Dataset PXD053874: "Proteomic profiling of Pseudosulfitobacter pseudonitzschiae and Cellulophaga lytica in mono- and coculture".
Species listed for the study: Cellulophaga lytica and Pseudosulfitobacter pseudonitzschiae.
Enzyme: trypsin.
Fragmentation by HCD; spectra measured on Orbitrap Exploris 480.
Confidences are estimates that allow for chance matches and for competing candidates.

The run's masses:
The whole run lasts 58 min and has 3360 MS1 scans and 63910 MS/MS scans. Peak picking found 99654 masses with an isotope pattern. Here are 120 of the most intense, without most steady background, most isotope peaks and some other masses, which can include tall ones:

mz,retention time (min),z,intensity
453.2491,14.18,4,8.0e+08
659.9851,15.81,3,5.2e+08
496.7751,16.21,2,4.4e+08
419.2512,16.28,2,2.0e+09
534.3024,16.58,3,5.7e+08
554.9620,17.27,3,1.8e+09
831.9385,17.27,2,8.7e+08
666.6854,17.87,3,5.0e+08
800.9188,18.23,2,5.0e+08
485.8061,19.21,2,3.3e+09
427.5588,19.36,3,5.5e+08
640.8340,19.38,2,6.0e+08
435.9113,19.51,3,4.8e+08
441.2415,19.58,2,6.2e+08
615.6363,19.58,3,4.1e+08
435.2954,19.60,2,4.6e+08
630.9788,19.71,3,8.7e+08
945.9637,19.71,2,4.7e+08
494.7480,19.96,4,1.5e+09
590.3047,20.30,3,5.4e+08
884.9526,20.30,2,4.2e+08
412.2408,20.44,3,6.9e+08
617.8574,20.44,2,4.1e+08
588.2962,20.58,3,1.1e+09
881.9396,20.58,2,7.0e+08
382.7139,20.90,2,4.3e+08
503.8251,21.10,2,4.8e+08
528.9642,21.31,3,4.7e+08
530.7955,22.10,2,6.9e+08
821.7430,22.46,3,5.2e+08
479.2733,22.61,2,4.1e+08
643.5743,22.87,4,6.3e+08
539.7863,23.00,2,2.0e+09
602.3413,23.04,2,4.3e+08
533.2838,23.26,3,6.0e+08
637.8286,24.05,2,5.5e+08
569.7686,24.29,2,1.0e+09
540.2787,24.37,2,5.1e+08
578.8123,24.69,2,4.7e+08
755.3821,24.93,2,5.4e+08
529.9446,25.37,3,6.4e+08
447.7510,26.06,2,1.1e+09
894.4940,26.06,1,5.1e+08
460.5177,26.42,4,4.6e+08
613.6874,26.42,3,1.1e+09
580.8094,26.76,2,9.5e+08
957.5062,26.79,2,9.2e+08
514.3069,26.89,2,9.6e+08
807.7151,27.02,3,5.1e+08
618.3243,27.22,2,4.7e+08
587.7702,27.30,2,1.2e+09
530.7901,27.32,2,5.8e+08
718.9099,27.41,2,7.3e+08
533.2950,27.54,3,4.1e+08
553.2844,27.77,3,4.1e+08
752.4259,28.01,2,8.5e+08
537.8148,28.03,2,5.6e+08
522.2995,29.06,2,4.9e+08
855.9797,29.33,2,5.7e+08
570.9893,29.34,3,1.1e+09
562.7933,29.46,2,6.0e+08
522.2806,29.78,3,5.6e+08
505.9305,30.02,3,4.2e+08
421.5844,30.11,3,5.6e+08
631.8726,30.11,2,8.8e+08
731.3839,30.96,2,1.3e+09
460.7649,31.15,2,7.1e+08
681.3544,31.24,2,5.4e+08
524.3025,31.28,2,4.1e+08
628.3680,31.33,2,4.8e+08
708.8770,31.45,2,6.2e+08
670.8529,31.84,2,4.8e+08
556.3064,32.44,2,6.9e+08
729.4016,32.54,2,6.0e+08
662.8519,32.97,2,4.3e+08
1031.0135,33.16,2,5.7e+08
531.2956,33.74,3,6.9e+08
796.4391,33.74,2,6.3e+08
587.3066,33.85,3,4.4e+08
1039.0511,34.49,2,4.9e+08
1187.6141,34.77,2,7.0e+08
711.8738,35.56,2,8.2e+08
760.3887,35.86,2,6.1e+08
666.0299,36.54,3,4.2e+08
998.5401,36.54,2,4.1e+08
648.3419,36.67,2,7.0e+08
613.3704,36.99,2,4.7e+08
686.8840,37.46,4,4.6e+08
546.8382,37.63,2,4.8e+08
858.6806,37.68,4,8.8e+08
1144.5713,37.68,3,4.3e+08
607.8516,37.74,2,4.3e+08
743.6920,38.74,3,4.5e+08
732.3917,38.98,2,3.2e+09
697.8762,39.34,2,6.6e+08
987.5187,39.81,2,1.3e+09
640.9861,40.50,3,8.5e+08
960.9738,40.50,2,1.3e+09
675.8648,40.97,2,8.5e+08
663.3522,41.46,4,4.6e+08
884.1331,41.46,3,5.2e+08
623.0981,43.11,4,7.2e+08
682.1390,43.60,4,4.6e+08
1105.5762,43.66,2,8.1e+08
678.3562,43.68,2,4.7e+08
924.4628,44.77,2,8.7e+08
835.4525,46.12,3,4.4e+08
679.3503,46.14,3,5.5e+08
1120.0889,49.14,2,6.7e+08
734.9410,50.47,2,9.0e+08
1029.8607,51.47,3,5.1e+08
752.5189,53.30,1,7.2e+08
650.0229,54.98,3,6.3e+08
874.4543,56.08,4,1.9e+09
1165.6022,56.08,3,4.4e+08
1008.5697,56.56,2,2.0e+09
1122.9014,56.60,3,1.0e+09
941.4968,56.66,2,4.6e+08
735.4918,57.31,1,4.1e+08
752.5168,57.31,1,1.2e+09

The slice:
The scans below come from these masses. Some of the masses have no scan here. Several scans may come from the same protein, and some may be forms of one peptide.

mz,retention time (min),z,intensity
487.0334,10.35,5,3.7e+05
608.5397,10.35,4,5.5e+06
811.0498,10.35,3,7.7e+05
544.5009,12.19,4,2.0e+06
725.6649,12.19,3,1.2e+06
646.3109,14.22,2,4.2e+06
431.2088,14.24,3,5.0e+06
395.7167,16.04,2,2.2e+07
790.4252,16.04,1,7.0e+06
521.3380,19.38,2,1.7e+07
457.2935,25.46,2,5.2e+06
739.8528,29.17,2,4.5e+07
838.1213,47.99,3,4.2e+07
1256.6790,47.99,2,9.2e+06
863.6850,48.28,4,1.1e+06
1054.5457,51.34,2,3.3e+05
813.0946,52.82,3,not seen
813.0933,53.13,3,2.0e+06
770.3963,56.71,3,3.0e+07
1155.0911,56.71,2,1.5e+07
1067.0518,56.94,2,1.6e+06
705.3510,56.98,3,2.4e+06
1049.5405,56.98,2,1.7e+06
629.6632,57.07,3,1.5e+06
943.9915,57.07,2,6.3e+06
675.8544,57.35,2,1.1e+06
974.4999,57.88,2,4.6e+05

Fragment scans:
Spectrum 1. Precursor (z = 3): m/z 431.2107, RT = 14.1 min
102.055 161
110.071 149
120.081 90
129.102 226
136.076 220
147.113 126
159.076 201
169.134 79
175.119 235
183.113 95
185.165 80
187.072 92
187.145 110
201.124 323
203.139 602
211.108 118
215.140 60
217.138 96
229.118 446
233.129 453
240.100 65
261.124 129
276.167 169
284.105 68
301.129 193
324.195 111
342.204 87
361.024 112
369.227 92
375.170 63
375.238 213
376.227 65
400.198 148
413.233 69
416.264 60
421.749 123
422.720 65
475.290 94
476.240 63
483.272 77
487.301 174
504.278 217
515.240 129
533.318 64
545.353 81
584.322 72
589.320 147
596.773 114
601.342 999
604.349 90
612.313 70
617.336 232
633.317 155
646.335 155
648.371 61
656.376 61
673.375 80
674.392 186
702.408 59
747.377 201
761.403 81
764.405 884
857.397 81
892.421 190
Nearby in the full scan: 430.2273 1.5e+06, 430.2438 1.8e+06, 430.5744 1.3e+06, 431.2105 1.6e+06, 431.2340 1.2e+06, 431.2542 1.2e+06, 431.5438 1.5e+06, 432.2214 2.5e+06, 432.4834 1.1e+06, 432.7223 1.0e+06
Plausible peptides:
1. VYHMQEEVTR	0.99
Identified fragments:
m/z 102.055: immonium E
m/z 110.071: immonium H
m/z 136.076: immonium Y
m/z 175.119: y1
m/z 276.167: y2
m/z 375.238: y3
m/z 400.198: b3
m/z 504.278: y4
m/z 515.240: y8(2+)
m/z 596.773: y9(2+)
m/z 633.317: y5
m/z 892.421: y7

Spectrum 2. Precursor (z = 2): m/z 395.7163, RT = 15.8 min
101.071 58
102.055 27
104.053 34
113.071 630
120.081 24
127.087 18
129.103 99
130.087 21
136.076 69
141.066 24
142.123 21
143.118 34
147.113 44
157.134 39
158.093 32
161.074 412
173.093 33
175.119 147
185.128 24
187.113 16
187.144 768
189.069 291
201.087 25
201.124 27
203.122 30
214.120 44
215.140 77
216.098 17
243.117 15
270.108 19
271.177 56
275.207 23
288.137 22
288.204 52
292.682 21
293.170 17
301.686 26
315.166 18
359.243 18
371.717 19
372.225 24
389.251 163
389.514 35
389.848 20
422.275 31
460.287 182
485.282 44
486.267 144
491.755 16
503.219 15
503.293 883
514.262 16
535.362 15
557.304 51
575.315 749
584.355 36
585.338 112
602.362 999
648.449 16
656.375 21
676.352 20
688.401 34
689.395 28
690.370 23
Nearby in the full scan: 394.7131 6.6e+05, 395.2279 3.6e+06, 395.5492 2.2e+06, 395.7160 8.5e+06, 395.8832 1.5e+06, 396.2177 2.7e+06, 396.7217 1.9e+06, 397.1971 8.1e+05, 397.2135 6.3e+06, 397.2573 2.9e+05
Plausible peptides:
1. GMVNTLR	0.99
Identified fragments:
m/z 104.053: immonium M
m/z 158.093: y1-NH3
m/z 161.074: a2
m/z 175.119: y1
m/z 187.144: int(TL-CO)
m/z 189.069: b2
m/z 214.120: int(VN)
m/z 215.140: int(TL)
m/z 216.098: int(NT)
m/z 271.177: y2-NH3
m/z 288.137: b3
m/z 288.204: y2
m/z 292.682: y5-H2O(2+)
m/z 293.170: y5-NH3(2+)
m/z 301.686: y5(2+)
m/z 315.166: int(VNT)
m/z 372.225: y3-NH3
m/z 389.251: y3
m/z 485.282: y4-H2O
m/z 486.267: y4-NH3
m/z 503.293: y4
m/z 584.355: y5-H2O
m/z 585.338: y5-NH3
m/z 602.362: y5

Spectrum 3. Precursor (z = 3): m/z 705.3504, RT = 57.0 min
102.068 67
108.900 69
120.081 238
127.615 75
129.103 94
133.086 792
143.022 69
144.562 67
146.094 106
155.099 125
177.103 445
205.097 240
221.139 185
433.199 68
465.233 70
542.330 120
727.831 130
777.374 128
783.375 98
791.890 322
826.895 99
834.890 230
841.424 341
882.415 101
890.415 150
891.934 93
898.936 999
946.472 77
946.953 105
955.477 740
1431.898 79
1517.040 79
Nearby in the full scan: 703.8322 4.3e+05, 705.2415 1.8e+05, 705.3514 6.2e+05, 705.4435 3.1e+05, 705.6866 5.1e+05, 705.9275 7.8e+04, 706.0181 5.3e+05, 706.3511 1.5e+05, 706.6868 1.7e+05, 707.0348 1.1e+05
Plausible peptides:
1. GFLDVGDMLISLAAMPIANK, carrying a calcium ion in place of two protons (+37.947 Da) at an undetermined site	0.35
2. anything else	0.65
Identified fragments:
m/z 120.081: immonium F
m/z 129.103: y1-H2O
m/z 177.103: a2
m/z 205.097: b2
m/z 542.330: y5
m/z 783.375: y15-NH3(2+)
m/z 791.890: y15(2+)
m/z 841.424: y16(2+)
m/z 890.415: y17-NH3(2+)
m/z 898.936: y17(2+)
m/z 946.472: y18-H2O(2+)
m/z 955.477: y18(2+)

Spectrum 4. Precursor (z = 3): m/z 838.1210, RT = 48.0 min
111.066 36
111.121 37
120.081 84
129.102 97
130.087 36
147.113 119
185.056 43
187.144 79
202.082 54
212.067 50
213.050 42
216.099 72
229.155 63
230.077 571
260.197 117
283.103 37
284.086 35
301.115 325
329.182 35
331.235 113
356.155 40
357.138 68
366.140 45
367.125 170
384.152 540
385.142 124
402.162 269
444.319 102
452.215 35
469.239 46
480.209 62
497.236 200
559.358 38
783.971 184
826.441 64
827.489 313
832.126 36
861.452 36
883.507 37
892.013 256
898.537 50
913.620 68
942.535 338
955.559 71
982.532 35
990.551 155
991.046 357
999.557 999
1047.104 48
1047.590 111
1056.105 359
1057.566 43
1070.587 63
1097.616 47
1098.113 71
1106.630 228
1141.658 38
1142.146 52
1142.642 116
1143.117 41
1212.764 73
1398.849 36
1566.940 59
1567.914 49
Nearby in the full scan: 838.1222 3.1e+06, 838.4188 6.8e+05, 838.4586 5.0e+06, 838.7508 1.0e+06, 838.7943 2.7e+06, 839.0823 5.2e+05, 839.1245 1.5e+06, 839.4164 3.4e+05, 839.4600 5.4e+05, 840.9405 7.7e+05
Plausible peptides:
1. DNATINTESPAWAIDRLSILALK	0.99
Identified fragments:
m/z 129.102: y1-H2O
m/z 130.087: y1-NH3
m/z 147.113: y1
m/z 202.082: a2
m/z 212.067: b2-H2O
m/z 213.050: b2-NH3
m/z 216.099: int(NT)
m/z 230.077: b2
m/z 260.197: y2
m/z 283.103: b3-H2O
m/z 284.086: b3-NH3
m/z 301.115: b3
m/z 329.182: int(TIN)
m/z 331.235: y3
m/z 384.152: b4-H2O
m/z 402.162: b4
m/z 444.319: y4
m/z 497.236: b5-H2O
m/z 783.971: y14(2+)
m/z 827.489: y15(2+)
m/z 892.013: y16(2+)
m/z 913.620: y8
m/z 942.535: y17(2+)
m/z 990.551: y18-H2O(2+)
m/z 991.046: y18-NH3(2+)
m/z 999.557: y18(2+)
m/z 1047.590: y19-NH3(2+)
m/z 1056.105: y19(2+)
m/z 1097.616: y20-H2O(2+)
m/z 1098.113: y20-NH3(2+)
m/z 1106.630: y20(2+)
m/z 1142.146: y21(2+)
m/z 1142.642: y21(2+)+i
m/z 1212.764: y11
m/z 1398.849: y12
m/z 1566.940: y14
Likely co-fragmented peptide: DGNFGEKYNVTFADGPLEALLSR/3 at m/z 838.42, with y5 559.358, y8 898.537, y9 955.559, y10 1070.587

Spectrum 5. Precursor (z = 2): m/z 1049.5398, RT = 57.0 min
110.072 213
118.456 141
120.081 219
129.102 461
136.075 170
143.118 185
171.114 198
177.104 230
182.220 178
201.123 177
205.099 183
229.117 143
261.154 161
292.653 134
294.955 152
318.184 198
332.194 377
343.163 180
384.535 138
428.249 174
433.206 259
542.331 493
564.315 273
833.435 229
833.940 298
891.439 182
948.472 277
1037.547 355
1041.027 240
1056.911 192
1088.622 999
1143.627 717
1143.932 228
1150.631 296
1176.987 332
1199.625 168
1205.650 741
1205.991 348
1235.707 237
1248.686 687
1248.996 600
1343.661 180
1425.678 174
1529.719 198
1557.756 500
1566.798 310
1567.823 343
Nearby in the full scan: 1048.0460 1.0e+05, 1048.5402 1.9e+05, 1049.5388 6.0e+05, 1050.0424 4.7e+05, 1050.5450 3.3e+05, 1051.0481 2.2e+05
Plausible peptides: unassigned

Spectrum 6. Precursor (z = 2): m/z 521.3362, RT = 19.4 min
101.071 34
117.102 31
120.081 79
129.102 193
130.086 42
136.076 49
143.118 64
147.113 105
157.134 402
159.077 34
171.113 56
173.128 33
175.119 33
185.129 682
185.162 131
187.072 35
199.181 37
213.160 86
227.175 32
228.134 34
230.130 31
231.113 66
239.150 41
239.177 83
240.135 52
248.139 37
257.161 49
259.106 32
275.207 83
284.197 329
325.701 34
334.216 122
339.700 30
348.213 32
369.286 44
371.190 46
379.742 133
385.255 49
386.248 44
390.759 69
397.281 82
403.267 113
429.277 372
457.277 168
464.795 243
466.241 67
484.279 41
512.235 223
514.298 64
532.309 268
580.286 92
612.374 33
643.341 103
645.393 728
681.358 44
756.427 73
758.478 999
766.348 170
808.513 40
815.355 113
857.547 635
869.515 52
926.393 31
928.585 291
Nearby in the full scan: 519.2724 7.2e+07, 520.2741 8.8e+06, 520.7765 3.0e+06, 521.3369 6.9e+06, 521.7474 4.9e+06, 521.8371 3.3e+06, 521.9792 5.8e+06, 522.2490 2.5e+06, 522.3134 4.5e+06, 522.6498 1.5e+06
Plausible peptides:
1. LAVLLEQKK	0.99
Identified fragments:
m/z 101.071: immonium Q
m/z 129.102: y1-H2O
m/z 130.086: y1-NH3
m/z 143.118: int(AV-CO)
m/z 147.113: y1
m/z 157.134: a2
m/z 171.113: int(AV)
m/z 185.129: b2
m/z 199.181: int(LL-CO)
m/z 213.160: int(VL)
m/z 227.175: int(LL)
m/z 257.161: int(QK)
m/z 275.207: y2
m/z 284.197: b3
m/z 369.286: a4
m/z 371.190: int(LEQ)
m/z 379.742: y6(2+)
m/z 385.255: y3-H2O
m/z 397.281: b4
m/z 403.267: y3
m/z 429.277: y7(2+)
m/z 464.795: y8(2+)
m/z 484.279: int(LLEQ)
m/z 514.298: y4-H2O
m/z 532.309: y4
m/z 645.393: y5
m/z 758.478: y6
m/z 857.547: y7
m/z 928.585: y8

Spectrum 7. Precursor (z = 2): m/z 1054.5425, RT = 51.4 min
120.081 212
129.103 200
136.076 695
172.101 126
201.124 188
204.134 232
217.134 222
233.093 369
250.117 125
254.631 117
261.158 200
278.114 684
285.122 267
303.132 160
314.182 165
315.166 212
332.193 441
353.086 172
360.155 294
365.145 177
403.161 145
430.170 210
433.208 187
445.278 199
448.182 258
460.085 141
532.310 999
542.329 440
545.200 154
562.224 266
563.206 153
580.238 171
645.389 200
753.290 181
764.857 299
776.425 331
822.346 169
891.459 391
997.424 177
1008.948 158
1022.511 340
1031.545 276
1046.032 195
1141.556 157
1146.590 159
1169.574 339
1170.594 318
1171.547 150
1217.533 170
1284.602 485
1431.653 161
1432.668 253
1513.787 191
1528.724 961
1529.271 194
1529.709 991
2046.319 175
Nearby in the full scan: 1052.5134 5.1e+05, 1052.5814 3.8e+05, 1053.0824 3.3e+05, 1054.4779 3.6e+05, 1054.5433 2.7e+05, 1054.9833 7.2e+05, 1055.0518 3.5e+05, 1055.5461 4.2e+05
Plausible peptides:
1. GFLDVGDM(ox)LISLAAM(ox)PIANK	0.90
Identified fragments:
m/z 120.081: immonium F
m/z 129.103: y1-H2O
m/z 261.158: y2
m/z 314.182: y3-H2O
m/z 315.166: y3-NH3
m/z 332.193: y3
m/z 433.208: b4
m/z 445.278: y4
m/z 542.329: y5
m/z 1031.545: y10
m/z 1046.032: parent-NH3(2+)

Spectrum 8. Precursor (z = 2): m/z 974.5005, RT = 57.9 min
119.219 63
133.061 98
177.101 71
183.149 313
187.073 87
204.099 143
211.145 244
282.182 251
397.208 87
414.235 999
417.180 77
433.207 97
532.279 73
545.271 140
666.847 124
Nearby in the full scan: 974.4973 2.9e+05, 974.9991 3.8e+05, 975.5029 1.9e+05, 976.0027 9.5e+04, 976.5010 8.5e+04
Plausible peptides:
1. GFLDVGDMLISLAAMPIAN	0.90
Identified fragments:
m/z 133.061: y1
m/z 177.101: a2
m/z 183.149: int(PI-CO)
m/z 187.073: y2-NH3
m/z 204.099: y2
m/z 211.145: int(PI)
m/z 282.182: int(PIA)
m/z 397.208: y4-NH3
m/z 414.235: y4
m/z 417.180: int(GDML)
m/z 433.207: b4
m/z 532.279: b5
m/z 545.271: y5

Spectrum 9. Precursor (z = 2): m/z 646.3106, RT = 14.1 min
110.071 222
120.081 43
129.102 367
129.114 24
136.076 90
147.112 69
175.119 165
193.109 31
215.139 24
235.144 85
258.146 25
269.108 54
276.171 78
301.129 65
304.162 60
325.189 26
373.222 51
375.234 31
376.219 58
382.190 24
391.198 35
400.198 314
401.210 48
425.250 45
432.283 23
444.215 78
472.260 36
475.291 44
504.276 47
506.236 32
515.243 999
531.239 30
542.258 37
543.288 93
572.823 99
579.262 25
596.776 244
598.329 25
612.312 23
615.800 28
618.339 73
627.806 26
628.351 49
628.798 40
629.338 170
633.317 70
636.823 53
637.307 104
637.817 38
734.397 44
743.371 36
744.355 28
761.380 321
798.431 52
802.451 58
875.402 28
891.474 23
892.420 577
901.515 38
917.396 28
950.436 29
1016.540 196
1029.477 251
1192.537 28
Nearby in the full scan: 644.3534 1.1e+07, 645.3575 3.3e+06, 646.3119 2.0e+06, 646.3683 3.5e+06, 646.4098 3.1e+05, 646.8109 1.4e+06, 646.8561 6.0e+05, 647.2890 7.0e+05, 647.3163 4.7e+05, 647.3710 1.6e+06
The same neutral mass as scan 1, at another charge and at about the same time. The peaks in common include scan 1's y1, y2, y3, y4, y5, y7, y8(2+) and y9(2+).
Plausible peptides:
1. VYHMQEEVTR	0.99
Identified fragments:
m/z 110.071: immonium H
m/z 129.114: immonium R
m/z 136.076: immonium Y
m/z 175.119: y1
m/z 235.144: a2
m/z 269.108: int(HM)
m/z 276.171: y2
m/z 301.129: int(YH)
m/z 375.234: y3
m/z 382.190: b3-H2O
m/z 400.198: b3
m/z 504.276: y4
m/z 506.236: y8-H2O(2+)
m/z 515.243: y8(2+)
m/z 531.239: b4
m/z 596.776: y9(2+)
m/z 633.317: y5
m/z 637.307: parent-H2O(2+)
m/z 743.371: y6-H2O
m/z 744.355: y6-NH3
m/z 761.380: y6
m/z 875.402: y7-NH3
m/z 892.420: y7
m/z 1029.477: y8
m/z 1192.537: y9

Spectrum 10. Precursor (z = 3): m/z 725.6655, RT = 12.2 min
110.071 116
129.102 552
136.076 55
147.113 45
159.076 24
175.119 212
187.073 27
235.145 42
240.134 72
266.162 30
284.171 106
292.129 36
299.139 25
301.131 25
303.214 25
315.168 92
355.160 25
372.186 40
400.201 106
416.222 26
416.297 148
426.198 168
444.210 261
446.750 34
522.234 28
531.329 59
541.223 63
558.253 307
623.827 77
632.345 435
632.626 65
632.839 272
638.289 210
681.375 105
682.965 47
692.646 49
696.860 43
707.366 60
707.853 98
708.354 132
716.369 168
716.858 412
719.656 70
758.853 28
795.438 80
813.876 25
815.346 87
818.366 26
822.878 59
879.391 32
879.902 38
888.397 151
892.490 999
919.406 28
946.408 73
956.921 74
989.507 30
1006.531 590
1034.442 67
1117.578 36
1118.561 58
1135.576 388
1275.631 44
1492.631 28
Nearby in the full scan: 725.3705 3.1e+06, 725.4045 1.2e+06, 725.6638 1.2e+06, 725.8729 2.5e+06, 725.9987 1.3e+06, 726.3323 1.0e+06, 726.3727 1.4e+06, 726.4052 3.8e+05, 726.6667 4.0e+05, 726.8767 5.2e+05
Plausible peptides:
1. VYHMQEEVTRTDASEDHK	0.90
Identified fragments:
m/z 110.071: immonium H
m/z 129.102: y1-H2O
m/z 136.076: immonium Y
m/z 147.113: y1
m/z 235.145: a2
m/z 266.162: y2-H2O
m/z 284.171: y2
m/z 299.139: y5-H2O(2+)
m/z 400.201: b3
m/z 638.289: y16(3+)
m/z 692.646: y17(3+)
m/z 719.656: parent-H2O(3+)
m/z 758.853: y13(2+)
m/z 813.876: y14-H2O(2+)
m/z 822.878: y14(2+)
m/z 879.391: y15-H2O(2+)
m/z 879.902: b15-H2O(2+)
m/z 888.397: y15(2+)
m/z 946.408: b16(2+)
m/z 956.921: y16(2+)
Likely co-fragmented peptide: GEKENPYTDLKR/2 at m/z 725.37, with y1 175.119, b2 187.073, y2 303.214, b3 315.168, y3 416.297, b4 444.210, y4 531.329, b5 558.253, y6 795.438, b7 818.366, y7 892.490, y8 1006.531, b9 1034.442, y9 1135.576

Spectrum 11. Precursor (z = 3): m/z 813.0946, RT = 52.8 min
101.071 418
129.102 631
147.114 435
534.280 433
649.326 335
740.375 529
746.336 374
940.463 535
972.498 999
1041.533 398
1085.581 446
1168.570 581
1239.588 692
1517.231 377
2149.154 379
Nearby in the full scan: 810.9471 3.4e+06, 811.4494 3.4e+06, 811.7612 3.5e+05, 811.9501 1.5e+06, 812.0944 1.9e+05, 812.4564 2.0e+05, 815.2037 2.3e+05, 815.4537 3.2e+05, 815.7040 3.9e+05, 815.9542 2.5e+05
Plausible peptides:
1. KDLSTAIDQLLADIEAGNKYMK	0.90
Identified fragments:
m/z 101.071: immonium Q
m/z 129.102: y1-H2O
m/z 147.114: y1
m/z 534.280: b10-H2O(2+)
m/z 740.375: y6
m/z 940.463: y8
m/z 972.498: b9
m/z 1085.581: b10
m/z 1168.570: y10
m/z 1239.588: y11

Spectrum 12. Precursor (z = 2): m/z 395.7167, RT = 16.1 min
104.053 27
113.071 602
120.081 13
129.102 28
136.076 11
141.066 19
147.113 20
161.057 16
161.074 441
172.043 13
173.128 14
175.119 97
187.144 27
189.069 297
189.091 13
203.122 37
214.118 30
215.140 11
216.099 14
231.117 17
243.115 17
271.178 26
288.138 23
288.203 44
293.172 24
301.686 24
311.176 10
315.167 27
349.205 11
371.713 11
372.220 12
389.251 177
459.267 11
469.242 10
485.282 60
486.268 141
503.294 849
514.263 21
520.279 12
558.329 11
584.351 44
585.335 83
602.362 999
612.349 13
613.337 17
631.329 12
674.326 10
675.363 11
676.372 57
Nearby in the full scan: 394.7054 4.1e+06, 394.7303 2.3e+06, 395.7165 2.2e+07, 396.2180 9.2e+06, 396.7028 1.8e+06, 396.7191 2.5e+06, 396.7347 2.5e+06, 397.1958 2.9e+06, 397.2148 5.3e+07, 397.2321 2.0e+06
The same precursor as scan 2 and at about the same time. Recurring here: that scan's b2, b3, y1, y2, y3, y4, y5 and y5(2+).
Plausible peptides:
1. GMVNTLR	0.99
Identified fragments:
m/z 104.053: immonium M
m/z 161.074: a2
m/z 175.119: y1
m/z 187.144: int(TL-CO)
m/z 189.069: b2
m/z 203.122: int(MV-CO)
m/z 214.118: int(VN)
m/z 215.140: int(TL)
m/z 216.099: int(NT)
m/z 231.117: int(MV)
m/z 271.178: y2-NH3
m/z 288.138: b3
m/z 288.203: y2
m/z 293.172: y5-NH3(2+)
m/z 301.686: y5(2+)
m/z 315.167: int(VNT)
m/z 372.220: y3-NH3
m/z 389.251: y3
m/z 485.282: y4-H2O
m/z 486.268: y4-NH3
m/z 503.294: y4
m/z 584.351: y5-H2O
m/z 585.335: y5-NH3
m/z 602.362: y5

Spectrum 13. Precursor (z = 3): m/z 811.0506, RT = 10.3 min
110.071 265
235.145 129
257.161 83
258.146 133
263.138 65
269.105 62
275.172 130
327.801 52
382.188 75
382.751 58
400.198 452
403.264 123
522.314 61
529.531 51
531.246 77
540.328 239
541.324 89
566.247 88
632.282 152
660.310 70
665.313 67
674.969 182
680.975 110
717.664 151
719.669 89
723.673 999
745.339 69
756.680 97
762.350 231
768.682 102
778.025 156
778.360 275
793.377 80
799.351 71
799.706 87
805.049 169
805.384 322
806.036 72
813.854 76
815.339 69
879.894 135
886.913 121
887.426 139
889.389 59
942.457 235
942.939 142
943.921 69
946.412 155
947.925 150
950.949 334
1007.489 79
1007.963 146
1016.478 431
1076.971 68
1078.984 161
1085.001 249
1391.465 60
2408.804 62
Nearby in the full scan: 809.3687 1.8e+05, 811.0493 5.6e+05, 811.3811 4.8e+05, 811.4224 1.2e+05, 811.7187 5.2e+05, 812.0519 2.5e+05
Against scan 10, this peptide measures about 256.16 Da heavier. The peaks in common include that scan's b3 and b16(2+). Moved by the same mass, divided by the ion's charge: scan 10's y1 to 403.264 (y3 here), y2 to 540.328 (y4 here), y13(2+) to 886.913 (y15(2+) here), y14(2+) to 950.949 (y16(2+) here), y15(2+) to 1016.478 (y17(2+) here).
Plausible peptides:
1. VYHMQEEVTRTDASEDHKQK	0.90
Identified fragments:
m/z 110.071: immonium H
m/z 235.145: a2
m/z 257.161: y2-H2O
m/z 258.146: y2-NH3
m/z 263.138: b2
m/z 269.105: int(HM)
m/z 275.172: y2
m/z 382.188: b3-H2O
m/z 400.198: b3
m/z 403.264: y3
m/z 522.314: y4-H2O
m/z 531.246: b4
m/z 540.328: y4
m/z 723.673: y18(3+)
m/z 745.339: b12(2+)
m/z 778.025: y19(3+)
m/z 778.360: y19(3+)+i
m/z 805.049: parent-H2O(3+)
m/z 805.384: parent-NH3(3+)
m/z 879.894: b15-H2O(2+)
m/z 886.913: y15(2+)
m/z 942.457: y8
m/z 946.412: b16(2+)
m/z 950.949: y16(2+)
m/z 1007.963: y17-NH3(2+)
m/z 1016.478: y17(2+)
m/z 1078.984: b18(2+)
m/z 1085.001: y18(2+)

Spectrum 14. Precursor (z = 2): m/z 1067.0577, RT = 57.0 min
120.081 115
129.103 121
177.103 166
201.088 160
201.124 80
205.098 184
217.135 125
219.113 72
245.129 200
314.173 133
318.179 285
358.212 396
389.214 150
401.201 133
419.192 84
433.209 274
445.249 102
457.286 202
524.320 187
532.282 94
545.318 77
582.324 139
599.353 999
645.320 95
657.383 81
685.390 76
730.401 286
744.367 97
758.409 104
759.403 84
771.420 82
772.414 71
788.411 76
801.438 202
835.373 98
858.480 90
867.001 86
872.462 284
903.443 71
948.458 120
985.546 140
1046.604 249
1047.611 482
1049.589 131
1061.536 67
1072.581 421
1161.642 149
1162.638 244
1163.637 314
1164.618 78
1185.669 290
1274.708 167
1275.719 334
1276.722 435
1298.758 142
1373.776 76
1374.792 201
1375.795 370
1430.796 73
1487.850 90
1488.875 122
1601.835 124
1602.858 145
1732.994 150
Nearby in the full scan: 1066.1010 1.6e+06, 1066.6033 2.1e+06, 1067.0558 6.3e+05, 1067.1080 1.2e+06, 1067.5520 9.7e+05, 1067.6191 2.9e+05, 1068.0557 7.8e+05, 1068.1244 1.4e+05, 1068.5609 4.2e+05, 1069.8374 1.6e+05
Against scan 8, this peptide measures about 185.11 Da heavier. The peaks in common include scan 8's b4 and b5. Shifted by that mass: that scan's y2 to 389.214 (y4 here), y4 to 599.353 (y6 here), y5 to 730.401 (y7 here).
Plausible peptides:
1. GFLDVGDMLISLAAMPIANKG	0.99
Identified fragments:
m/z 120.081: immonium F
m/z 177.103: a2
m/z 205.098: b2
m/z 318.179: b3
m/z 389.214: y4
m/z 433.209: b4
m/z 445.249: int(MLIS)
m/z 524.320: int(PIANK)
m/z 532.282: b5
m/z 582.324: y6-NH3
m/z 599.353: y6
m/z 730.401: y7
m/z 801.438: y8
m/z 835.373: b8
m/z 872.462: y9
m/z 948.458: b9
m/z 985.546: y10
m/z 1061.536: b10
m/z 1072.581: y11
m/z 1185.669: y12
m/z 1298.758: y13
m/z 1601.835: y16

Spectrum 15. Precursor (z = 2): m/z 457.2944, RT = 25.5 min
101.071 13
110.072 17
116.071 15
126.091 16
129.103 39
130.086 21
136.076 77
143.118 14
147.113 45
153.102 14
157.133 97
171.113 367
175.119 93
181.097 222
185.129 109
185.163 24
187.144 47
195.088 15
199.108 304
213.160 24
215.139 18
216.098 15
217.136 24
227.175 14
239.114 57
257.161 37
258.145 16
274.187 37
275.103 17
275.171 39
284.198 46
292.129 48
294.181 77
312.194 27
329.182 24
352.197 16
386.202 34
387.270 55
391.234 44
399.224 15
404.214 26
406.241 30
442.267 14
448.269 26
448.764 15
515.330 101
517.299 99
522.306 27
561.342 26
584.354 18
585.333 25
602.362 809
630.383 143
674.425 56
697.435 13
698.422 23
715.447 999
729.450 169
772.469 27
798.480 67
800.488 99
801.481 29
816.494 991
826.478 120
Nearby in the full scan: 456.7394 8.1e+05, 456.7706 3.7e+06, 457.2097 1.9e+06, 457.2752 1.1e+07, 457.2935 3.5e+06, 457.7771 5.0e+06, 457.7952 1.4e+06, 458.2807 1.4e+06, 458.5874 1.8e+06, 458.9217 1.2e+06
Against scan 6, this peptide measures about 128.08 Da lighter. Shared peaks include that scan's b2, b3 and y1. Shifted by that mass: scan 6's y5 to 517.299 (y4 here), y6 to 630.383 (y5 here), y7 to 729.450 (y6 here), y8 to 800.488 (y7 here).
Plausible peptides:
1. LAVLLEQK	0.90
Identified fragments:
m/z 101.071: immonium Q
m/z 129.103: y1-H2O
m/z 130.086: y1-NH3
m/z 147.113: y1
m/z 157.133: a2
m/z 185.129: b2
m/z 257.161: y2-H2O
m/z 258.145: y2-NH3
m/z 275.171: y2
m/z 284.198: b3
m/z 386.202: y3-H2O
m/z 404.214: y3
m/z 517.299: y4
m/z 630.383: y5
m/z 729.450: y6
m/z 800.488: y7
Likely co-fragmented peptide: PTISQLVR/2 at m/z 457.28, with y1 175.119, b2 199.108, y2 274.187, b3 312.194, y3 387.270, b4 399.224, y4 515.330, y5 602.362, y6 715.447, y7 816.494

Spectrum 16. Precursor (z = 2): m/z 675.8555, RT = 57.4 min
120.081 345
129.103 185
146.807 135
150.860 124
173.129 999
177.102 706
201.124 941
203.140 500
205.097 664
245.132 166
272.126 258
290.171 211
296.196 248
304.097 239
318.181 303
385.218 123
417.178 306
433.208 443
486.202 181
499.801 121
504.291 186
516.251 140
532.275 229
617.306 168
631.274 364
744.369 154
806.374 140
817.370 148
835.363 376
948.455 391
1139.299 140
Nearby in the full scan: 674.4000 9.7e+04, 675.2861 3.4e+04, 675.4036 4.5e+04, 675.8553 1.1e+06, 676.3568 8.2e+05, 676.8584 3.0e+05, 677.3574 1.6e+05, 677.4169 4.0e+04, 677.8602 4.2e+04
Relative to scan 14, the neutral mass is about 782.40 Da lighter. Recurring here: that scan's b2, b3, b4, b5, b8 and b9. Shifted by that mass: that scan's y10 to 203.140 (y2 here), y11 to 290.171 (y3 here).
Plausible peptides:
1. GFLDVGDMLISLA	0.99
Identified fragments:
m/z 120.081: immonium F
m/z 173.129: int(IS-CO)
m/z 177.102: a2
m/z 201.124: int(IS)
m/z 203.140: y2
m/z 205.097: b2
m/z 245.132: int(ML)
m/z 272.126: int(DVG)
m/z 290.171: y3
m/z 304.097: int(GDM)
m/z 318.181: b3
m/z 417.178: int(GDML)
m/z 433.208: b4
m/z 532.275: b5
m/z 835.363: b8
m/z 948.455: b9

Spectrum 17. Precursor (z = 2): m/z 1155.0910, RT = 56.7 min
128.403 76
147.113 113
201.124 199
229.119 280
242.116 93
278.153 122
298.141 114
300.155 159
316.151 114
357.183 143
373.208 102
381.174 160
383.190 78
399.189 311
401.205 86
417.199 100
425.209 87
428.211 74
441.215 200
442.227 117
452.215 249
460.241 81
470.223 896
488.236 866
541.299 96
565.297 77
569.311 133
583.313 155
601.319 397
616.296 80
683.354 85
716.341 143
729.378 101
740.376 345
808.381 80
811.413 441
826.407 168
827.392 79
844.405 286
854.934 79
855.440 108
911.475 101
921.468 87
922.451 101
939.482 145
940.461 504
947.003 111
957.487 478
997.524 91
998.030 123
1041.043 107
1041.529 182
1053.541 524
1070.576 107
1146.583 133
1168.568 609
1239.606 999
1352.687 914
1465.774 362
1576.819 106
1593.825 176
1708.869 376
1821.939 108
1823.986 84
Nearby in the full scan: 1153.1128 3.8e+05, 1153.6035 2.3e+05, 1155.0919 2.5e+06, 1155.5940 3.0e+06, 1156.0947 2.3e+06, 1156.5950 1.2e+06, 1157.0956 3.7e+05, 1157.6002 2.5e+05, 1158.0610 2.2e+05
Compared with scan 11, the neutral mass is about 128.09 Da lighter. The peaks in common include that scan's y1, y6, y8, y10 and y11. Moved by the same mass: that scan's b9 to 844.405 (b8 here), b10 to 957.487 (b9 here).
Plausible peptides:
1. DLSTAIDQLLADIEAGNKYMK	0.99
Identified fragments:
m/z 147.113: y1
m/z 201.124: a2
m/z 229.119: b2
m/z 278.153: y2
m/z 298.141: b3-H2O
m/z 300.155: int(AID)
m/z 316.151: b3
m/z 373.208: int(LSTA)
m/z 399.189: b4-H2O
m/z 401.205: int(TAID)
m/z 417.199: b4
m/z 428.211: int(AIDQ)
m/z 441.215: y3
m/z 460.241: a5
m/z 470.223: b5-H2O
m/z 488.236: b5
m/z 569.311: y4
m/z 583.313: b6-H2O
m/z 601.319: b6
m/z 683.354: y5
m/z 716.341: b7
m/z 740.376: y6
m/z 811.413: y7
m/z 844.405: b8
m/z 854.934: y15(2+)
m/z 855.440: y15(2+)+i
m/z 911.475: y16(2+)
m/z 922.451: y8-H2O
m/z 939.482: b9-H2O
m/z 940.461: y8
m/z 947.003: y17(2+)
m/z 957.487: b9
m/z 997.524: y18(2+)
m/z 998.030: y18(2+)+i
m/z 1041.043: y19(2+)
m/z 1053.541: y9
m/z 1070.576: b10
m/z 1146.583: parent-NH3(2+)
m/z 1168.568: y10
m/z 1239.606: y11
m/z 1352.687: y12
m/z 1465.774: y13
m/z 1576.819: y14-NH3
m/z 1593.825: y14
m/z 1708.869: y15
m/z 1821.939: y16

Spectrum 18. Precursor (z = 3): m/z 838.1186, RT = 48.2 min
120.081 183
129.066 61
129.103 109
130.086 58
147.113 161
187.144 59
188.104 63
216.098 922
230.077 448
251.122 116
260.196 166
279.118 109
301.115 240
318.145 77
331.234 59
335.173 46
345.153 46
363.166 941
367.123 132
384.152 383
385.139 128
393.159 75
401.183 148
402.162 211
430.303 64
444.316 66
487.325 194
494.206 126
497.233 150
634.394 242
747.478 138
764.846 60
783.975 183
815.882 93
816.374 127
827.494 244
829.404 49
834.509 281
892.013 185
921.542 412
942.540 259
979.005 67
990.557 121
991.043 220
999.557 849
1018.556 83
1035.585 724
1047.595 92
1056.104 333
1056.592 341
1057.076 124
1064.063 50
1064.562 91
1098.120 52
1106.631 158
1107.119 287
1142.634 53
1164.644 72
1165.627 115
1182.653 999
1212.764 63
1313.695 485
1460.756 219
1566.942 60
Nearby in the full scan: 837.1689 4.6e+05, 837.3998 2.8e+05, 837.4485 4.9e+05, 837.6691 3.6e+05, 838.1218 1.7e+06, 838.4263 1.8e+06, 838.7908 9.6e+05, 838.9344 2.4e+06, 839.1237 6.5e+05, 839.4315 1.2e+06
Same precursor as scan 4 and at about the same time. Recurring here: scan 4's y14, y14(2+), y15(2+), y16(2+), y17(2+), y18(2+), y19(2+) and y20(2+).
Plausible peptides:
1. DNATINTESPAWAIDRLSILALK	0.99
Identified fragments:
m/z 129.103: y1-H2O
m/z 130.086: y1-NH3
m/z 147.113: y1
m/z 230.077: b2
m/z 260.196: y2
m/z 301.115: b3
m/z 331.234: y3
m/z 384.152: b4-H2O
m/z 385.139: b4-NH3
m/z 402.162: b4
m/z 444.316: y4
m/z 497.233: b5-H2O
m/z 783.975: y14(2+)
m/z 827.494: y15(2+)
m/z 892.013: y16(2+)
m/z 942.540: y17(2+)
m/z 990.557: y18-H2O(2+)
m/z 991.043: y18-NH3(2+)
m/z 999.557: y18(2+)
m/z 1047.595: y19-NH3(2+)
m/z 1056.104: y19(2+)
m/z 1098.120: y20-NH3(2+)
m/z 1106.631: y20(2+)
m/z 1212.764: y11
m/z 1566.942: y14

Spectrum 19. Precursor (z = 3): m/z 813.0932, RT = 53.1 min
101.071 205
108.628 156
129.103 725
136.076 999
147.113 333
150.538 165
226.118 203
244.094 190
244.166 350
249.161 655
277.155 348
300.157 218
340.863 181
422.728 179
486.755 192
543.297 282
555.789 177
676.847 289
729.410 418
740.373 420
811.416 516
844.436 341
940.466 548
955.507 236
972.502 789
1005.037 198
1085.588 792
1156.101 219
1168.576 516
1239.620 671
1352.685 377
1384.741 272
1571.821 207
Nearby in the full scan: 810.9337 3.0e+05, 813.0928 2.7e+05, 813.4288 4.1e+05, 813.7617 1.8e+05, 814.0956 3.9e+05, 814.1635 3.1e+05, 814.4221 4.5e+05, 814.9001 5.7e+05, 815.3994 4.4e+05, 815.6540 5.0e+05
The same precursor as scan 11 and at about the same time. The peaks in common include that scan's b9, b10, y1, y6, y8 and y10.
Plausible peptides:
1. KDLSTAIDQLLADIEAGNKYMK	0.99
Identified fragments:
m/z 101.071: immonium Q
m/z 129.103: y1-H2O
m/z 136.076: immonium Y
m/z 147.113: y1
m/z 226.118: b2-H2O
m/z 244.094: int(DQ)
m/z 300.157: b6-NH3(2+)
m/z 422.728: b8(2+)
m/z 486.755: b9(2+)
m/z 543.297: b10(2+)
m/z 676.847: y12(2+)
m/z 729.410: b7
m/z 740.373: y6
m/z 811.416: y7
m/z 844.436: b8
m/z 940.466: y8
m/z 972.502: b9
m/z 1085.588: b10
m/z 1168.576: y10
m/z 1239.620: y11
m/z 1352.685: y12
m/z 1384.741: b13

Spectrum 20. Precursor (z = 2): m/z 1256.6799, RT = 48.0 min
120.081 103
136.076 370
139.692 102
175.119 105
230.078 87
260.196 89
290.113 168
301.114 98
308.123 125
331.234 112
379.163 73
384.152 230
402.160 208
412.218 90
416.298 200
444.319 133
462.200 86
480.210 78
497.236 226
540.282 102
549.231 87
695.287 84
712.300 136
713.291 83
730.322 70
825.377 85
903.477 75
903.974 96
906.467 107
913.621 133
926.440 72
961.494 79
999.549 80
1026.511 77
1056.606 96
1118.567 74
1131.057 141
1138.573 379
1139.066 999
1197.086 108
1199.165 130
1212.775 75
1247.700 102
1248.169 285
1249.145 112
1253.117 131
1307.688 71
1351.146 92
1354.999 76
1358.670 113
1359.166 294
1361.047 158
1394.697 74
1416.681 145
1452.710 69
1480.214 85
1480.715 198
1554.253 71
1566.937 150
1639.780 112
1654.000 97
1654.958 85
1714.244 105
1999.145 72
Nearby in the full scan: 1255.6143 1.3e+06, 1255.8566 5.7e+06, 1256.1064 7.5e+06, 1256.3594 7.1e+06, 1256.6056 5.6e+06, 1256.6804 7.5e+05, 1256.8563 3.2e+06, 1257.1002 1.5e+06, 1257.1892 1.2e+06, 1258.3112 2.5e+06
Same neutral mass as scan 4, in a different charge state and at about the same time. Shared peaks include that scan's b4, y2, y3, y4, y8, y11, y14 and y18(2+).
Plausible peptides:
1. DNATINTESPAWAIDRLSILALK	0.99
Identified fragments:
m/z 230.078: b2
m/z 260.196: y2
m/z 301.114: b3
m/z 331.234: y3
m/z 384.152: b4-H2O
m/z 402.160: b4
m/z 444.319: y4
m/z 497.236: b5-H2O
m/z 730.322: b7
m/z 913.621: y8
m/z 926.440: b17-NH3(2+)
m/z 999.549: y18(2+)
m/z 1026.511: b19-NH3(2+)
m/z 1118.567: b21-NH3(2+)
m/z 1199.165: y22(2+)
m/z 1212.775: y11
m/z 1248.169: parent-NH3(2+)
m/z 1566.937: y14
m/z 1654.000: y15

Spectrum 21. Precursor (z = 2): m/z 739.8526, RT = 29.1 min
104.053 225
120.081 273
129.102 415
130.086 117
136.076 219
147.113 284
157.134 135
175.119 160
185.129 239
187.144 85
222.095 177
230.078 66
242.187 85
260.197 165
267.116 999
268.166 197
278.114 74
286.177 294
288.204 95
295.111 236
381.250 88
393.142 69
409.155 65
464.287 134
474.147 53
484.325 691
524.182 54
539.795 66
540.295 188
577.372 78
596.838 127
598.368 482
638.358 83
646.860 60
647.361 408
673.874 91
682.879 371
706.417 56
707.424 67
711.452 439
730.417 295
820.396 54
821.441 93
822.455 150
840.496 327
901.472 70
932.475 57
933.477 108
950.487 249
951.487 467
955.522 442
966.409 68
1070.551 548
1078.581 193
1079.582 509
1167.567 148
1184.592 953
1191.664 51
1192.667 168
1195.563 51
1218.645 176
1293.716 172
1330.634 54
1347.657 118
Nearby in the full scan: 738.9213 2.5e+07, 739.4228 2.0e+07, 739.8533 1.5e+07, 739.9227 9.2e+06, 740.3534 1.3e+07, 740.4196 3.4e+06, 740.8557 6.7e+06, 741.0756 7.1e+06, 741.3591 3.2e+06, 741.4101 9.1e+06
Plausible peptides:
1. MYNDDELNPVLR	0.99
Identified fragments:
m/z 104.053: immonium M
m/z 136.076: immonium Y
m/z 175.119: y1
m/z 230.078: int(ND)
m/z 267.116: a2
m/z 278.114: int(YN)
m/z 288.204: y2
m/z 295.111: b2
m/z 393.142: int(YND)
m/z 409.155: b3
m/z 474.147: int(NDDE)
m/z 484.325: y4
m/z 524.182: b4
m/z 598.368: y5
m/z 711.452: y6
m/z 840.496: y7
m/z 955.522: y8
m/z 1070.551: y9
m/z 1167.567: y10-NH3
m/z 1184.592: y10
m/z 1330.634: y11-NH3
m/z 1347.657: y11
Likely co-fragmented peptide: IATLKEDEIGFIK/2 at m/z 738.92, with y1 147.113, b2 185.129, y2 260.197, b3 286.177, y4 464.287, y5 577.372, y6 706.417, y7 821.441, y8 950.487, y9 1078.581, y10 1191.664

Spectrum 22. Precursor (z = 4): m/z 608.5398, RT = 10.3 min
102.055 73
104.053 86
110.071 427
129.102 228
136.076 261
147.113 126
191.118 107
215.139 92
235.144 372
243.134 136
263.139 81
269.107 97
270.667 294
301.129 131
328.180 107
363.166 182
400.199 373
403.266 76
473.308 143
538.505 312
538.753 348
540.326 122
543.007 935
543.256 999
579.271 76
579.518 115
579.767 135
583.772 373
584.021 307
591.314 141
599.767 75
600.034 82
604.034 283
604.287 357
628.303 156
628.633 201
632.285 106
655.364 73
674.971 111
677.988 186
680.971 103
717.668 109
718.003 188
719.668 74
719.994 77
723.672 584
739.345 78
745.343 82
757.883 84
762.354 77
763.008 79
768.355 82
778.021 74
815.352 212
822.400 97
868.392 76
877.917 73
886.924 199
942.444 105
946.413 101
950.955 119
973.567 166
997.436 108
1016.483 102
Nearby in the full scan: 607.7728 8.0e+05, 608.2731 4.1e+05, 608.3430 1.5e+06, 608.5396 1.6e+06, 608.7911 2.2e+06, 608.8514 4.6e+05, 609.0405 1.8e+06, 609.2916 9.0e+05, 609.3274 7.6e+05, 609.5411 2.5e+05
The same neutral mass as scan 13, in a different charge state and at about the same time. Recurring here: that scan's b16(2+), y3, y4, y15(2+), y16(2+), y17(2+), y18(3+) and y19(3+).
Plausible peptides:
1. VYHMQEEVTRTDASEDHKQK	0.99
Identified fragments:
m/z 102.055: immonium E
m/z 104.053: immonium M
m/z 110.071: immonium H
m/z 129.102: y1-H2O
m/z 136.076: immonium Y
m/z 147.113: y1
m/z 235.144: a2
m/z 263.139: b2
m/z 269.107: int(HM)
m/z 270.667: y4(2+)
m/z 301.129: int(YH)
m/z 328.180: y5(2+)
m/z 400.199: b3
m/z 403.266: y3
m/z 540.326: y4
m/z 543.007: y18(4+)
m/z 543.256: y18(4+)+i
m/z 579.767: y10(2+)
m/z 583.772: y19(4+)
m/z 584.021: y19(4+)+i
m/z 604.034: parent-H2O(4+)
m/z 604.287: parent-NH3(4+)
m/z 628.303: b10-H2O(2+)
m/z 677.988: y17(3+)
m/z 719.668: b18(3+)
m/z 723.672: y18(3+)
m/z 745.343: b12(2+)
m/z 757.883: y13(2+)
m/z 762.354: b19(3+)
m/z 778.021: y19(3+)
m/z 822.400: y14(2+)
m/z 877.917: y15-H2O(2+)
m/z 886.924: y15(2+)
m/z 942.444: y16-NH3(2+)
m/z 946.413: b16(2+)
m/z 950.955: y16(2+)
m/z 1016.483: y17(2+)

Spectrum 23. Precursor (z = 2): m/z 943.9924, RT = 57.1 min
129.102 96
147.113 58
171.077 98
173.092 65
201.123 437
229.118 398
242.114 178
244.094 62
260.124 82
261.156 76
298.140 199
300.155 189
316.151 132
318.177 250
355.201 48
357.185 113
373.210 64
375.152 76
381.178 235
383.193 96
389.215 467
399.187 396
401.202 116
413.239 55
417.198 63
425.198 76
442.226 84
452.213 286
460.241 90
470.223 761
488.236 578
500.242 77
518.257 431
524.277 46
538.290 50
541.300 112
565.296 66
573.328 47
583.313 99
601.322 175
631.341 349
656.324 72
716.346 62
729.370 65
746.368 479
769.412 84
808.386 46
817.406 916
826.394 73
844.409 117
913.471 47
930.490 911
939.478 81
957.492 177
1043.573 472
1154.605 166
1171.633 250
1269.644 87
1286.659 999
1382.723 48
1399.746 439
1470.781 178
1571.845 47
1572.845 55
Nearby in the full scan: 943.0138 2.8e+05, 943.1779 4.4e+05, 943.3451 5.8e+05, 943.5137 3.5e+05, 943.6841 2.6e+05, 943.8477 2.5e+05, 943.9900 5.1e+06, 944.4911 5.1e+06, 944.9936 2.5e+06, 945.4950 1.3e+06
Against scan 17, this peptide measures about 422.20 Da lighter. The peaks in common include scan 17's b3, b4, b5, b6, b7, b8, b9 and y1. Shifted by that mass: that scan's y5 to 261.156 (y2 here), y6 to 318.177 (y3 here), y7 to 389.215 (y4 here), y8 to 518.257 (y5 here), y9 to 631.341 (y6 here).
Plausible peptides:
1. DLSTAIDQLLADIEAGNK	0.99
Identified fragments:
m/z 129.102: y1-H2O
m/z 147.113: y1
m/z 173.092: int(TA)
m/z 201.123: a2
m/z 229.118: b2
m/z 242.114: int(STA-H2O)
m/z 244.094: int(DQ)
m/z 260.124: int(STA)
m/z 261.156: y2
m/z 298.140: b3-H2O
m/z 300.155: int(AID)
m/z 316.151: b3
m/z 318.177: y3
m/z 373.210: int(LSTA)
m/z 389.215: y4
m/z 399.187: b4-H2O
m/z 401.202: int(TAID)
m/z 413.239: int(LLAD)
m/z 417.198: b4
m/z 460.241: a5
m/z 470.223: b5-H2O
m/z 488.236: b5
m/z 500.242: y5-H2O
m/z 518.257: y5
m/z 573.328: a6
m/z 583.313: b6-H2O
m/z 601.322: b6
m/z 631.341: y6
m/z 716.346: b7
m/z 746.368: y7
m/z 817.406: y8
m/z 826.394: b8-H2O
m/z 844.409: b8
m/z 913.471: y9-NH3
m/z 930.490: y9
m/z 939.478: b9-H2O
m/z 957.492: b9
m/z 1043.573: y10
m/z 1154.605: y11-NH3
m/z 1171.633: y11
m/z 1269.644: y12-NH3
m/z 1286.659: y12
m/z 1382.723: y13-NH3
m/z 1399.746: y13
m/z 1470.781: y14

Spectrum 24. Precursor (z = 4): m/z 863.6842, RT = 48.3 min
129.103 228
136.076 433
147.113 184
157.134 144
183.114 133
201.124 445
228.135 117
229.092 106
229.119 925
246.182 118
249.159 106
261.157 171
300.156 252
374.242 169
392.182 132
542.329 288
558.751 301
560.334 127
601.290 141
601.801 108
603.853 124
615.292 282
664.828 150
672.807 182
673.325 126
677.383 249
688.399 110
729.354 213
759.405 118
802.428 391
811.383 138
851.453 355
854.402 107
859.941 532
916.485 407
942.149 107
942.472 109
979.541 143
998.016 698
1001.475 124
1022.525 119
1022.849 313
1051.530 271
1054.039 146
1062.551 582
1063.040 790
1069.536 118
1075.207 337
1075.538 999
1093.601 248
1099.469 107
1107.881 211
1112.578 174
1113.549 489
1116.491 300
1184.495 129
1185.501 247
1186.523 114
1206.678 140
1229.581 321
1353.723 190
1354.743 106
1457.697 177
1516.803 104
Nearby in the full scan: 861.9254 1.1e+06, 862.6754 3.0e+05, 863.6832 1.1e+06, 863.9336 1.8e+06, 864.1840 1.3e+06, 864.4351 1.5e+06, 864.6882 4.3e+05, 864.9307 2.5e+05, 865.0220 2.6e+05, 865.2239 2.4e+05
Plausible peptides:
1. IDASNQDRTDLVEYIDSYFLNKYQSVQVK	0.99
Identified fragments:
m/z 129.103: y1-H2O
m/z 136.076: immonium Y
m/z 147.113: y1
m/z 201.124: a2
m/z 228.135: int(LN)
m/z 229.119: b2
m/z 246.182: y2
m/z 300.156: b3
m/z 374.242: y3
m/z 392.182: int(VEY)
m/z 542.329: y5-H2O
m/z 558.751: b10(2+)
m/z 560.334: y5
m/z 603.853: y10(2+)
m/z 615.292: b11(2+)
m/z 664.828: b12(2+)
m/z 677.383: y11(2+)
m/z 688.399: y6
m/z 729.354: b13(2+)
m/z 802.428: y13(2+)
m/z 851.453: y7
m/z 859.941: y14(2+)
m/z 916.485: y15(2+)
m/z 998.016: y16(2+)
m/z 1001.475: b9
m/z 1022.525: y25(3+)
m/z 1051.530: y26(3+)
m/z 1054.039: y17-NH3(2+)
m/z 1062.551: y17(2+)
m/z 1075.207: y27(3+)
m/z 1075.538: y27(3+)+i
m/z 1093.601: y9
m/z 1099.469: b10-NH3
m/z 1113.549: y28(3+)
m/z 1116.491: b10
m/z 1206.678: y10
m/z 1229.581: b11
m/z 1457.697: b13
m/z 1516.803: y12

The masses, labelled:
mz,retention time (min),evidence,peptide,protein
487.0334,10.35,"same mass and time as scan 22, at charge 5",VYHMQEEVTRTDASEDHKQK,DUF4254 domain-containing protein (F0RHF2)
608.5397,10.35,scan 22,VYHMQEEVTRTDASEDHKQK,DUF4254 domain-containing protein (F0RHF2)
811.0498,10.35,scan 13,VYHMQEEVTRTDASEDHKQK,DUF4254 domain-containing protein (F0RHF2)
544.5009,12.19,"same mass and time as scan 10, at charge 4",VYHMQEEVTRTDASEDHK,DUF4254 domain-containing protein (F0RHF2)
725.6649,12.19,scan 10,VYHMQEEVTRTDASEDHK,DUF4254 domain-containing protein (F0RHF2)
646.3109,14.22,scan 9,VYHMQEEVTR,DUF4254 domain-containing protein (F0RHF2)
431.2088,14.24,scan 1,VYHMQEEVTR,DUF4254 domain-containing protein (F0RHF2)
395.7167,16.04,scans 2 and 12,GMVNTLR,Pyruvate kinase (F0RGQ5)
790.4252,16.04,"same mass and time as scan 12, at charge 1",GMVNTLR,Pyruvate kinase (F0RGQ5)
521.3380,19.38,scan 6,LAVLLEQKK,DUF4254 domain-containing protein (F0RHF2)
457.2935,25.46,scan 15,LAVLLEQK,DUF4254 domain-containing protein (F0RHF2)
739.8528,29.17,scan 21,MYNDDELNPVLR,DUF4254 domain-containing protein (F0RHF2)
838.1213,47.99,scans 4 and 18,DNATINTESPAWAIDRLSILALK,DUF4254 domain-containing protein (F0RHF2)
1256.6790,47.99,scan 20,DNATINTESPAWAIDRLSILALK,DUF4254 domain-containing protein (F0RHF2)
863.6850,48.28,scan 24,IDASNQDRTDLVEYIDSYFLNKYQSVQVK,DUF4254 domain-containing protein (F0RHF2)
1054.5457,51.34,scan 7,GFLDVGDM(ox)LISLAAM(ox)PIANK,Pyruvate kinase (F0RGQ5)
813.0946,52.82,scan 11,KDLSTAIDQLLADIEAGNKYMK,DUF4254 domain-containing protein (F0RHF2)
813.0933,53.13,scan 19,KDLSTAIDQLLADIEAGNKYMK,DUF4254 domain-containing protein (F0RHF2)
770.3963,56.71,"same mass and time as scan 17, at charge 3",DLSTAIDQLLADIEAGNKYMK,DUF4254 domain-containing protein (F0RHF2)
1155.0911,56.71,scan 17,DLSTAIDQLLADIEAGNKYMK,DUF4254 domain-containing protein (F0RHF2)
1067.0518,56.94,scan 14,GFLDVGDMLISLAAMPIANKG,Pyruvate kinase (F0RGQ5)
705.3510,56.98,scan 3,GFLDVGDMLISLAAMPIANK with a calcium ion in place of two protons (+37.947 Da) (unlocalised) (only a guess),"Pyruvate kinase (F0RGQ5), if the peptide is right"
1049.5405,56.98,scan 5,not assigned,-
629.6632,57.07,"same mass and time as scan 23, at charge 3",DLSTAIDQLLADIEAGNK,DUF4254 domain-containing protein (F0RHF2)
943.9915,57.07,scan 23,DLSTAIDQLLADIEAGNK,DUF4254 domain-containing protein (F0RHF2)
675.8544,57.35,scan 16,GFLDVGDMLISLA,Pyruvate kinase (F0RGQ5)
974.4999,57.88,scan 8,GFLDVGDMLISLAAMPIAN,Pyruvate kinase (F0RGQ5)

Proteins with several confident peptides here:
- Scans 1, 4, 6, 9, 10, 11, 13, 15, 17, 18, 19, 20, 21, 22, 23 and 24: 11 peptides of DUF4254 domain-containing protein (Celly_1367, F0RHF2). These scans cover residues 74-145, 150-179 and 186-197 of its 199 residues.
- Scans 2, 7, 8, 12, 14 and 16: 5 peptides of Pyruvate kinase (Celly_1256, F0RGQ5). These scans cover residues 445-471 of its 482 residues. Scan 3 may belong here too.